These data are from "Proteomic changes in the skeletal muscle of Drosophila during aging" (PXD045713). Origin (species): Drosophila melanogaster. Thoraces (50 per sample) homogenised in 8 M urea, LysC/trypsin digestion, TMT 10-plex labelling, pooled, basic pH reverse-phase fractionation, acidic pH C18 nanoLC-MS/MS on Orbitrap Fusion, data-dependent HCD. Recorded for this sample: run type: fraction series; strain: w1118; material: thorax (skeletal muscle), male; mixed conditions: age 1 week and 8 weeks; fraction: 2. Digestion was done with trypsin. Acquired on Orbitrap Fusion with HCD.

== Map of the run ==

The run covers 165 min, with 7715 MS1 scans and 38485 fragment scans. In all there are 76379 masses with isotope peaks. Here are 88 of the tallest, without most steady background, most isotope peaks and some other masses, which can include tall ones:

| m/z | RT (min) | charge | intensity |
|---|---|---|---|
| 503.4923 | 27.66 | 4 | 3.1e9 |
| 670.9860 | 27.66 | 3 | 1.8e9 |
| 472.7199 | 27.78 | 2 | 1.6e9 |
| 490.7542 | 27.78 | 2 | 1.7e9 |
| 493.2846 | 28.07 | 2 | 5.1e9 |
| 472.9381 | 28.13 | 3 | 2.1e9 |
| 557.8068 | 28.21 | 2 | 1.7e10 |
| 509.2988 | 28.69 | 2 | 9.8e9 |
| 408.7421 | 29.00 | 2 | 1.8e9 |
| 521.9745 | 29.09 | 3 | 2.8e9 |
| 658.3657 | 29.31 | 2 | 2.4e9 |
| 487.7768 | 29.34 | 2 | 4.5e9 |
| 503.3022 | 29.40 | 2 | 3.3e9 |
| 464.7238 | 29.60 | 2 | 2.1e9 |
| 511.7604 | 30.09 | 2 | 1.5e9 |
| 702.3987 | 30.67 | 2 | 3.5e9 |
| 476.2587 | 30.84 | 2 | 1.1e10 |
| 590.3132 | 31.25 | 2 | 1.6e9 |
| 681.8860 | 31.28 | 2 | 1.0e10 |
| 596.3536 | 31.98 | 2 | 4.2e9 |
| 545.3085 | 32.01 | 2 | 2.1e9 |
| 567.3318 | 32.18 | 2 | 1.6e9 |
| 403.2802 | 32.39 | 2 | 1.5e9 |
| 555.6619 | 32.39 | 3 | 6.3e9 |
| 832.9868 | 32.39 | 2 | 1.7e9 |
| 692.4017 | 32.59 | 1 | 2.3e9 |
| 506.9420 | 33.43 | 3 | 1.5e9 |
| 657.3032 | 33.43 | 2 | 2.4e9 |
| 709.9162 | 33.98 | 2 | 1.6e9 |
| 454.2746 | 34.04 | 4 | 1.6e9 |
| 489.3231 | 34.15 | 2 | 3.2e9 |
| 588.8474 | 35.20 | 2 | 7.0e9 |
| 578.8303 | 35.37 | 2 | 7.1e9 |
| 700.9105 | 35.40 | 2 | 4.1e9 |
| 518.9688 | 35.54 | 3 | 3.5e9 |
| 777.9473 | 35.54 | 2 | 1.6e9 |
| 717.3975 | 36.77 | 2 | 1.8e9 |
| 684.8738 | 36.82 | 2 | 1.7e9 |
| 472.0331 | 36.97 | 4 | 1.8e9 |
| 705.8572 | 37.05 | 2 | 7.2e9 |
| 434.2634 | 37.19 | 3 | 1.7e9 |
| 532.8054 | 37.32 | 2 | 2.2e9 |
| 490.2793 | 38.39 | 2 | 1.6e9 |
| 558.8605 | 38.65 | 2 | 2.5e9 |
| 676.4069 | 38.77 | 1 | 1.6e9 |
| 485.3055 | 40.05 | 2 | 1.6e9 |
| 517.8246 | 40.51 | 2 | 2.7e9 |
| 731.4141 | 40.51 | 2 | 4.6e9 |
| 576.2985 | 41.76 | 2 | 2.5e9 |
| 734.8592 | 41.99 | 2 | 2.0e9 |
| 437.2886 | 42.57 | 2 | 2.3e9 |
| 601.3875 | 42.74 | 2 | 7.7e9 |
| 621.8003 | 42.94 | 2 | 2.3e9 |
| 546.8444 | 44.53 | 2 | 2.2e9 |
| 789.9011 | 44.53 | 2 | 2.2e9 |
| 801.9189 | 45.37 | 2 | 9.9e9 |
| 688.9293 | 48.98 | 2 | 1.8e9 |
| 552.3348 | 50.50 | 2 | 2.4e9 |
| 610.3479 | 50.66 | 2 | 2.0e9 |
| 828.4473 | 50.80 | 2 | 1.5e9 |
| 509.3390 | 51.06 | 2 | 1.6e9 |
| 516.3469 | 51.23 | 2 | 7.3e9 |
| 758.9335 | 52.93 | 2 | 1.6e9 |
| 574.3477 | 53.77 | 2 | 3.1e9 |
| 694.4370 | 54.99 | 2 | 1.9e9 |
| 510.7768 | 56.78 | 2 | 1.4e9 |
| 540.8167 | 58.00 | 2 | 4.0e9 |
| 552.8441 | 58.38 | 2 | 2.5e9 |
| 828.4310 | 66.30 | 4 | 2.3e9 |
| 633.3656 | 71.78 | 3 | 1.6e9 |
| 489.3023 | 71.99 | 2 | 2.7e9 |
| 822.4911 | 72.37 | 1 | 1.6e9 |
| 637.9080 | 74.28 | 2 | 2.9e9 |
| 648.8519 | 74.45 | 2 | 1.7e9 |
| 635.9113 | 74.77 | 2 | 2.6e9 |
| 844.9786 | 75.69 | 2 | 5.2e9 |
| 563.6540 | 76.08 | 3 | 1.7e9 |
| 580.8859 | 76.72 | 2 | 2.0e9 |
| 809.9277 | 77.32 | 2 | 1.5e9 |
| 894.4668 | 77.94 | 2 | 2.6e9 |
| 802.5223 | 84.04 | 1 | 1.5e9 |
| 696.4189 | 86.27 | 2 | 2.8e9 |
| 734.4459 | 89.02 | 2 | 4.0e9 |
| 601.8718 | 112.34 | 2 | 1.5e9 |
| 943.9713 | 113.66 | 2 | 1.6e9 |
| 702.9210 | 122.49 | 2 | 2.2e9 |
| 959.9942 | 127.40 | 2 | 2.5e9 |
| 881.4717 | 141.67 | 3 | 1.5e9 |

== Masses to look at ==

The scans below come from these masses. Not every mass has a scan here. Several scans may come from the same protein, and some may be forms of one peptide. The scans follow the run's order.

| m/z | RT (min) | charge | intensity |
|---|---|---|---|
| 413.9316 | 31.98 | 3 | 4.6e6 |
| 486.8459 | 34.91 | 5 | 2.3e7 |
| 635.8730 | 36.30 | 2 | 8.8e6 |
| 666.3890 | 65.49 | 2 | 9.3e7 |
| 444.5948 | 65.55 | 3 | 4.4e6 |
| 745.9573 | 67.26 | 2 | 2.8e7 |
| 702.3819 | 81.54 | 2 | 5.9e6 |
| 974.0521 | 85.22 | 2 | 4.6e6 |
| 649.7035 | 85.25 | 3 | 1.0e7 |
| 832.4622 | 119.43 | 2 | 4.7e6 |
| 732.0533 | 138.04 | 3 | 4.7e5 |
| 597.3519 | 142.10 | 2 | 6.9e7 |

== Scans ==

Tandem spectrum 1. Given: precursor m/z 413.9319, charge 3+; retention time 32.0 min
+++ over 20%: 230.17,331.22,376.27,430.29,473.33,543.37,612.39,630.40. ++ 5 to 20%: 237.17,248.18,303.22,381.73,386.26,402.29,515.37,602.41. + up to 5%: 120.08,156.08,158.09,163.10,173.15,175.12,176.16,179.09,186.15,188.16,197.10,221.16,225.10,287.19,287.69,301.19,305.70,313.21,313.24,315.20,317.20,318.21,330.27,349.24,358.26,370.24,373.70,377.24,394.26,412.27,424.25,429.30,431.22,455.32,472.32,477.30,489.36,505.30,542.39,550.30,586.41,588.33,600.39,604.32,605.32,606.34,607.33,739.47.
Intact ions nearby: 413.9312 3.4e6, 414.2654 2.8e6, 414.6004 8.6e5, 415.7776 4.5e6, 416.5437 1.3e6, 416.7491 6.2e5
Putative IDs:
1) (tmt)-TVLSHPK(tmt) (99%)
From: Protein clueless (clu, A1ZAB5)
Labelled peaks: 197.10 is internal SH-CO; 225.10 is internal SH; 230.17 is cleaved tag; 237.17 is y2 2+; 303.22 is a1; 305.70 is y3 2+; 331.22 is b1; 358.26 is y1-H2O; 376.27 is y1; 402.29 is a2; 412.27 is b2-H2O; 430.29 is b2; 455.32 is y2-H2O; 473.33 is y2; 515.37 is a3; 543.37 is b3; 602.41 is a4; 612.39 is b4-H2O; 630.40 is b4

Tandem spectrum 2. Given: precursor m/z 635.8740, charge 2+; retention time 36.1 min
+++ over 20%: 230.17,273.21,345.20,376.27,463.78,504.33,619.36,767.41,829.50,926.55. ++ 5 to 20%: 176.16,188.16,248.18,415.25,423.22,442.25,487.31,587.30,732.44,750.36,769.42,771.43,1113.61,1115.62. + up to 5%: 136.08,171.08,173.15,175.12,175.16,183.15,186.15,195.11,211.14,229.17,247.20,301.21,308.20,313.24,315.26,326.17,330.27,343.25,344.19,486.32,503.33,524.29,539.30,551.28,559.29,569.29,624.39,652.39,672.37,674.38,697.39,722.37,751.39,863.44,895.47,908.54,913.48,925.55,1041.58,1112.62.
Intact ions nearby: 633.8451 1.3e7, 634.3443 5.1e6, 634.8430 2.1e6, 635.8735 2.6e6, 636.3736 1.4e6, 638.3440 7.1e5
Putative IDs:
1) (tmt)-DPPIDQK(tmt) (99%)
From: PAT complex subunit CCDC47 (CG17593, Q8SZL8)
Labelled peaks: 183.15 is internal PI-CO; 195.11 is internal PP; 211.14 is internal PI; 230.17 is cleaved tag; 308.20 is internal PPI; 326.17 is internal PID; 345.20 is b1; 376.27 is y1; 415.25 is y5 2+; 423.22 is internal PPID; 442.25 is b2; 463.78 is y6 2+; 486.32 is y2-H2O; 487.31 is y2-NH3; 504.33 is y2; 539.30 is b3; 551.28 is internal PPIDQ; 619.36 is y3; 624.39 is a4; 652.39 is b4; 732.44 is y4; 767.41 is b5; 829.50 is y5; 895.47 is b6; 908.54 is y6-H2O; 926.55 is y6

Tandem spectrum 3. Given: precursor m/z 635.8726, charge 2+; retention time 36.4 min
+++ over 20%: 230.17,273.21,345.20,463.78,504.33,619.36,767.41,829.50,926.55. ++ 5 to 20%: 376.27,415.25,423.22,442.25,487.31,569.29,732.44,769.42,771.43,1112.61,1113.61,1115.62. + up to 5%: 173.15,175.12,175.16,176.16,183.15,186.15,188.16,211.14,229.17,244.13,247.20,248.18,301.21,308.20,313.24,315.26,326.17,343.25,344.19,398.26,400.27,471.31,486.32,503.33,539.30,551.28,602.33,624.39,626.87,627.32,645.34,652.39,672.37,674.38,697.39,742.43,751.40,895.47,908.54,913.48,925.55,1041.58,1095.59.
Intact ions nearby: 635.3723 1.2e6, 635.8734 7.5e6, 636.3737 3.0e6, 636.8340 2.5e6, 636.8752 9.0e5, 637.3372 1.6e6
Same precursor as scan 2 and at about the same time. Shared peaks include that scan's y1, y2, y3, y4, y5, y5 2+, y6 and y6 2+.
Putative IDs:
1) (tmt)-DPPIDQK(tmt) (99%)
From: PAT complex subunit CCDC47 (CG17593, Q8SZL8)
Labelled peaks: 183.15 is internal PI-CO; 211.14 is internal PI; 230.17 is cleaved tag; 308.20 is internal PPI; 326.17 is internal PID; 345.20 is b1; 376.27 is y1; 415.25 is y5 2+; 423.22 is internal PPID; 442.25 is b2; 463.78 is y6 2+; 486.32 is y2-H2O; 487.31 is y2-NH3; 504.33 is y2; 539.30 is b3; 551.28 is internal PPIDQ; 602.33 is y3-NH3; 619.36 is y3; 624.39 is a4; 626.87 is precursor-H2O 2+; 652.39 is b4; 732.44 is y4; 767.41 is b5; 829.50 is y5; 895.47 is b6; 908.54 is y6-H2O; 926.55 is y6

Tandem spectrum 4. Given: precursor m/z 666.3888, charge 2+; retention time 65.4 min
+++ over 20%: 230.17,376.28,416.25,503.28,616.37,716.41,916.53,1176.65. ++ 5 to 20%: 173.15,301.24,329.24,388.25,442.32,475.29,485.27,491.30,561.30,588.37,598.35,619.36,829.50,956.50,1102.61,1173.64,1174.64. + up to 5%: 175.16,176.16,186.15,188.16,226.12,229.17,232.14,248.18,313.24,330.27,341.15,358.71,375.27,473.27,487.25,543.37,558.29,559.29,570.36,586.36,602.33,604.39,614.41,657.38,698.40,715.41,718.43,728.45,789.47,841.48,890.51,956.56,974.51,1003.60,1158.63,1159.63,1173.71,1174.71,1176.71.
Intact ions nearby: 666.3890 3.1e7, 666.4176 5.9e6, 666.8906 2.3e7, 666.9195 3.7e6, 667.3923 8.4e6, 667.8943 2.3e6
Putative IDs:
1) (tmt)-WSLPQDK(tmt) (99%)
From: Jabba, isoform C (Jabba, B7YZK5)
Labelled peaks: 226.12 is internal PQ; 230.17 is cleaved tag; 341.15 is internal PQD; 358.71 is y4 2+; 376.28 is y1; 388.25 is a1; 416.25 is b1; 475.29 is a2; 485.27 is b2-H2O; 491.30 is y2; 503.28 is b2; 588.37 is a3; 598.35 is b3-H2O; 602.33 is y3-NH3; 616.37 is b3; 619.36 is y3; 657.38 is precursor-H2O 2+; 698.40 is y4-H2O; 716.41 is y4; 829.50 is y5; 841.48 is b5; 916.53 is y6; 956.50 is b6
Probable second peptide in the scan: (tmt)-VLTANLDK(tmt) (2+, m/z 666.42): 442.32 is b2; 543.37 is b3; 604.39 is y3; 614.41 is b4; 718.43 is y4; 728.45 is b5; 789.47 is y5; 890.51 is y6; 956.56 is b7; 1003.60 is y7

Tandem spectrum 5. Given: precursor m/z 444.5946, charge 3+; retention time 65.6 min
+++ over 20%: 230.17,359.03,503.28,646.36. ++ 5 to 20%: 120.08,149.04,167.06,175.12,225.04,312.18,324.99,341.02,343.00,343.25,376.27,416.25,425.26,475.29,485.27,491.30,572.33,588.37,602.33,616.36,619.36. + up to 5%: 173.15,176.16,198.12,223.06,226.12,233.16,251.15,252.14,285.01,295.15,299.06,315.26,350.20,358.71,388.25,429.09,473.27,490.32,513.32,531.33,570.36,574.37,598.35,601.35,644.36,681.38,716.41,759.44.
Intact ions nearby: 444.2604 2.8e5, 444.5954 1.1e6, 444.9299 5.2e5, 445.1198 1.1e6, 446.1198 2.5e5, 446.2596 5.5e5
The same neutral mass as scan 4, in a different charge state and at about the same time. Recurring here: scan 4's b1, b2, b3, y1, y2, y3, y4 and y4 2+.
Putative IDs:
1) (tmt)-WSLPQDK(tmt) (99%)
From: Jabba, isoform C (Jabba, B7YZK5)
Labelled peaks: 230.17 is cleaved tag; 350.20 is y4-NH3 2+; 358.71 is y4 2+; 376.27 is y1; 388.25 is a1; 416.25 is b1; 475.29 is a2; 485.27 is b2-H2O; 491.30 is y2; 503.28 is b2; 588.37 is a3; 598.35 is b3-H2O; 601.35 is y3-H2O; 602.33 is y3-NH3; 616.36 is b3; 619.36 is y3; 716.41 is y4

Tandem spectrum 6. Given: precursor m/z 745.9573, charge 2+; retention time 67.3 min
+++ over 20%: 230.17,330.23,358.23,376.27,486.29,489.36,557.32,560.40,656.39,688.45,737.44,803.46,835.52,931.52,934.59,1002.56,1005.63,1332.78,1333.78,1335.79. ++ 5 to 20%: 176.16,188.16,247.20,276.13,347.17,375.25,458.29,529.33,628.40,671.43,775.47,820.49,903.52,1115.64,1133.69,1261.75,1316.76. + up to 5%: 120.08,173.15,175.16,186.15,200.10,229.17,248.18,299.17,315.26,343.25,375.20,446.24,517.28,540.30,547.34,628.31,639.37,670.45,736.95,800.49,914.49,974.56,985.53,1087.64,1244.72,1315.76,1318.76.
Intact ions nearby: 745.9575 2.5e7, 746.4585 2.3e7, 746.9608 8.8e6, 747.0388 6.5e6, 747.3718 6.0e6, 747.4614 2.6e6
Putative IDs:
1) (tmt)-QQAVFQAIK(tmt) (99%)
From: CG9273-PA (CG9273, C0MJ04)
Labelled peaks: 120.08 is Imm-F; 200.10 is internal QA; 230.17 is cleaved tag; 276.13 is internal FQ; 299.17 is internal QAV; 330.23 is a1; 347.17 is internal FQA; 358.23 is b1; 375.20 is internal VFQ; 376.27 is y1; 446.24 is internal QAVF; 458.29 is a2; 486.29 is b2; 489.36 is y2; 529.33 is a3; 540.30 is b3-NH3; 557.32 is b3; 560.40 is y3; 628.40 is a4; 639.37 is b4-NH3; 656.39 is b4; 670.45 is y4-H2O; 671.43 is y4-NH3; 688.45 is y4; 736.95 is precursor-H2O 2+; 737.44 is precursor-NH3 2+; 775.47 is a5; 803.46 is b5; 835.52 is y5; 903.52 is a6; 914.49 is b6-NH3; 931.52 is b6; 934.59 is y6; 974.56 is a7; 985.53 is b7-NH3; 1002.56 is b7; 1005.63 is y7; 1087.64 is a8; 1115.64 is b8; 1133.69 is y8

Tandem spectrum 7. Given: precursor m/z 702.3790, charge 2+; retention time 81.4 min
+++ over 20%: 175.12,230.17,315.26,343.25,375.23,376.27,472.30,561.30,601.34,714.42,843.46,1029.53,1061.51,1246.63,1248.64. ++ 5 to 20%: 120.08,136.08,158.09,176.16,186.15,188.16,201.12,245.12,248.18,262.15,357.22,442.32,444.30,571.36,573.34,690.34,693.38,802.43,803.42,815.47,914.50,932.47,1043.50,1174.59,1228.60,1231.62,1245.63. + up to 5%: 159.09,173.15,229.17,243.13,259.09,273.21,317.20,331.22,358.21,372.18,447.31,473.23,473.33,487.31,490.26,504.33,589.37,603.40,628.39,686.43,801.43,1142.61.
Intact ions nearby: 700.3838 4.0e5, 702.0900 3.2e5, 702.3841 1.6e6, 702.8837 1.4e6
Putative IDs:
1) (tmt)-IEELEADLSR (99%)
From: RE63495p (CG13366-RB, C7LA68)
Labelled peaks: 158.09 is y1-NH3; 175.12 is y1; 201.12 is internal LS; 230.17 is cleaved tag; 243.13 is internal EL; 245.12 is y2-NH3; 259.09 is internal EE; 262.15 is y2; 315.26 is a1; 343.25 is b1; 357.22 is y3-H2O; 358.21 is y3-NH3; 372.18 is internal EEL; 375.23 is y3; 444.30 is a2; 472.30 is b2; 473.23 is y4-NH3; 490.26 is y4; 561.30 is y5; 573.34 is a3; 601.34 is b3; 686.43 is a4; 690.34 is y6; 693.38 is precursor-H2O 2+; 714.42 is b4; 803.42 is y7; 815.47 is a5; 843.46 is b5; 914.50 is b6; 932.47 is y8; 1029.53 is b7; 1043.50 is y9-H2O; 1061.51 is y9; 1142.61 is b8

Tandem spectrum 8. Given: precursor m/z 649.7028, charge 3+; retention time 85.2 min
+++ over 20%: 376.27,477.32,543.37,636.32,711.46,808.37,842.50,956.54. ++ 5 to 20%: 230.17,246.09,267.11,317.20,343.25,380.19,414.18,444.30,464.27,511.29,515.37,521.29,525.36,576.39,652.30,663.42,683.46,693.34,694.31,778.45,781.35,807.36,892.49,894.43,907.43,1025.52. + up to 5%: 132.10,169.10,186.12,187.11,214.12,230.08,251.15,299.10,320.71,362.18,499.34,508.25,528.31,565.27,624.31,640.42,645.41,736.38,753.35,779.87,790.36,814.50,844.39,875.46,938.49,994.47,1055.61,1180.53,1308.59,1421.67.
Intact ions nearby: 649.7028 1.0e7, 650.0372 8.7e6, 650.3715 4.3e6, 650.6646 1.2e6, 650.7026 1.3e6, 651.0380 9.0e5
Putative IDs:
1) (tmt)-LTVPAMNVNDSVTK(tmt) (99%)
From: Adenosylhomocysteinase-like 1 (AhcyL1, Q9VZX9)
Labelled peaks: 169.10 is internal PA; 186.12 is internal NV-CO; 187.11 is internal SV; 214.12 is internal NV; 230.08 is internal ND; 230.17 is cleaved tag; 246.09 is internal MN; 343.25 is b1; 376.27 is y1; 414.18 is internal PAMN; 444.30 is b2; 477.32 is y2; 515.37 is a3; 525.36 is b3-H2O; 543.37 is b3; 576.39 is y3; 640.42 is b4; 645.41 is y4-H2O; 663.42 is y4; 683.46 is a5; 711.46 is b5; 778.45 is y5; 814.50 is a6; 842.50 is b6; 875.46 is y6-NH3; 892.49 is y6; 956.54 is b7; 1055.61 is b8

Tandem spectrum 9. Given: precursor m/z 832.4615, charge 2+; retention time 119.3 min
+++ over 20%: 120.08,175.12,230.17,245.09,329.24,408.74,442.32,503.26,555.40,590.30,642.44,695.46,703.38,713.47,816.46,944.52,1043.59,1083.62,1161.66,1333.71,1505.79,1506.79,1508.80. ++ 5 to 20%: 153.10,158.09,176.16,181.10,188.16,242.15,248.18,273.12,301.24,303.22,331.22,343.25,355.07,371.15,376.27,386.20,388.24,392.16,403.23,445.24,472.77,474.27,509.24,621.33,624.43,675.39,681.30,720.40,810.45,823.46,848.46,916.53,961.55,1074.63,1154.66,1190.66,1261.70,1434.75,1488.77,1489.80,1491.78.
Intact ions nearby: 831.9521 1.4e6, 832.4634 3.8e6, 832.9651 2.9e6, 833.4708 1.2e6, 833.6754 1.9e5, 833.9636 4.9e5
Putative IDs:
1) (tmt)-TGDSLLQVFALDR (99%)
From: Uncharacterized protein, isoform C (BEST:GM10035, Q7PLP5)
Labelled peaks: 120.08 is Imm-F; 158.09 is y1-NH3; 175.12 is y1; 230.17 is cleaved tag; 242.15 is internal LQ; 273.12 is y2-NH3; 303.22 is a1; 331.22 is b1; 386.20 is y3-NH3; 388.24 is b2; 403.23 is y3; 472.77 is y8-NH3 2+; 474.27 is y4; 503.26 is b3; 590.30 is b4; 621.33 is y5; 675.39 is a5; 703.38 is b5; 720.40 is y6; 816.46 is b6; 823.46 is precursor-H2O 2+; 848.46 is y7; 916.53 is a7; 944.52 is b7; 961.55 is y8; 1043.59 is b8; 1074.63 is y9; 1161.66 is y10; 1190.66 is b9; 1261.70 is b10; 1333.71 is y12; 1489.80 is b12

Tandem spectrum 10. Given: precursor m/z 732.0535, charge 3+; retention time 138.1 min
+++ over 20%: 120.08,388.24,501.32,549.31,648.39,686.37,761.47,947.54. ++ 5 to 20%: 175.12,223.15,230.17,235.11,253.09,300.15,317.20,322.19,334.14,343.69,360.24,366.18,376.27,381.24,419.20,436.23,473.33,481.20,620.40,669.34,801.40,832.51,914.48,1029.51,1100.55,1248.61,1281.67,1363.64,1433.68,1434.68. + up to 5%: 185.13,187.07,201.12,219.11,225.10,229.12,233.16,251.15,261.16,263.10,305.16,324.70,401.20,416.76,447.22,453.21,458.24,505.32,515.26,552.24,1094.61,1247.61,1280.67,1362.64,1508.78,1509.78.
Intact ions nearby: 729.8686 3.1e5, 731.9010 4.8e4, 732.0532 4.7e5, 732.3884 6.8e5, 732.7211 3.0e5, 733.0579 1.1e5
Putative IDs:
1) (tmt)-SAIFLADFADLDHINFR (99%)
From: Uncharacterized protein, isoform C (BEST:GM10035, Q7PLP5)
Labelled peaks: 120.08 is Imm-F; 175.12 is y1; 185.13 is internal AI; 187.07 is internal AD; 201.12 is internal DL-CO; 219.11 is internal FA; 223.15 is internal HI-CO; 225.10 is internal DH-CO; 229.12 is internal DL; 230.17 is cleaved tag; 233.16 is internal IF-CO; 235.11 is internal DF-CO; 251.15 is internal HI; 253.09 is internal DH; 261.16 is internal IF; 263.10 is internal DF; 300.15 is internal LAD; 305.16 is y2-NH3; 317.20 is b1; 322.19 is y2; 334.14 is internal ADF; 343.69 is y5 2+; 360.24 is a2; 366.18 is internal LDH; 388.24 is b2; 401.20 is y6 2+; 419.20 is y3-NH3; 436.23 is y3; 447.22 is internal FLAD; 473.33 is a3; 481.20 is internal DLDH; 501.32 is b3; 515.26 is y8 2+; 549.31 is y4; 620.40 is a4; 648.39 is b4; 669.34 is y5-NH3; 686.37 is y5; 761.47 is b5; 801.40 is y6; 832.51 is b6; 914.48 is y7; 947.54 is b7; 1029.51 is y8; 1094.61 is b8; 1100.55 is y9; 1247.61 is y10; 1280.67 is b10; 1362.64 is y11; 1363.64 is y11 isotope; 1433.68 is y12; 1434.68 is y12 isotope; 1508.78 is b12; 1509.78 is b12 isotope

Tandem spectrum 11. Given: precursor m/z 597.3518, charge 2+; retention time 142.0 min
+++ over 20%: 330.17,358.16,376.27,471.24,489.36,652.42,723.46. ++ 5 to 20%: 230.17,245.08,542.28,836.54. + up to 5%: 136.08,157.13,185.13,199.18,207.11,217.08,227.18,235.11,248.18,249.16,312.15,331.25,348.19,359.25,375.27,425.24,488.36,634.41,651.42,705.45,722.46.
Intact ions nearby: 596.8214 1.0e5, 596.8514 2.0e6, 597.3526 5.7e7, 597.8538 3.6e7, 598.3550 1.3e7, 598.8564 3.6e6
Putative IDs:
1) (ac)-SSLLFDIK(tmt) (50%)
2) something unlisted (50%)
From: Vacuolar protein sorting-associated protein 26C (DSCR3, Q9VPC3), if the peptide is right
Labelled peaks: 217.08 is b2; 230.17 is cleaved tag; 312.15 is b3-H2O; 330.17 is b3; 359.25 is y1-NH3; 376.27 is y1; 425.24 is b4-H2O; 489.36 is y2

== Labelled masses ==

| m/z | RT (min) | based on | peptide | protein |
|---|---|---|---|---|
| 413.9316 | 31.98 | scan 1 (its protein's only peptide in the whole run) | (tmt)-TVLSHPK(tmt) | clu (rests on one peptide) |
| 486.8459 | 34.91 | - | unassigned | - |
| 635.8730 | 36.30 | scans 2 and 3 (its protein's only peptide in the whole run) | (tmt)-DPPIDQK(tmt) | PAT complex subunit CCDC47 (Q8SZL8) (rests on one peptide) |
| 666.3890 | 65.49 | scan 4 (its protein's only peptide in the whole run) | (tmt)-WSLPQDK(tmt) | Jabba (rests on one peptide) |
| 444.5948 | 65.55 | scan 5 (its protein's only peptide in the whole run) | (tmt)-WSLPQDK(tmt) | Jabba (rests on one peptide) |
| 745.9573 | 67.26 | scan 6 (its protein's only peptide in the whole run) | (tmt)-QQAVFQAIK(tmt) | CG9273-PA (C0MJ04) (rests on one peptide) |
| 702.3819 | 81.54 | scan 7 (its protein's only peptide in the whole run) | (tmt)-IEELEADLSR | RE63495p (C7LA68) (rests on one peptide) |
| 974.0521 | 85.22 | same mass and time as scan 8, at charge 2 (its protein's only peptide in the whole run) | (tmt)-LTVPAMNVNDSVTK(tmt) | AhcyL1 (rests on one peptide) |
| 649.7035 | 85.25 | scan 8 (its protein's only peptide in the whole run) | (tmt)-LTVPAMNVNDSVTK(tmt) | AhcyL1 (rests on one peptide) |
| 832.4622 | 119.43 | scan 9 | (tmt)-TGDSLLQVFALDR | Uncharacterized protein, isoform C (Q7PLP5) |
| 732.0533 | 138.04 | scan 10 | (tmt)-SAIFLADFADLDHINFR | Uncharacterized protein, isoform C (Q7PLP5) |
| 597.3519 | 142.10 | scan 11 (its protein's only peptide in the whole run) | (ac)-SSLLFDIK(tmt) (only a guess) | DSCR3, if the peptide is right (rests on one peptide) |

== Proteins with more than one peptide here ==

- Scans 9 and 10: 2 peptides of Uncharacterized protein, isoform C (BEST:GM10035, Q7PLP5). These scans cover residues 434-446 and 452-468 of its 1124 residues.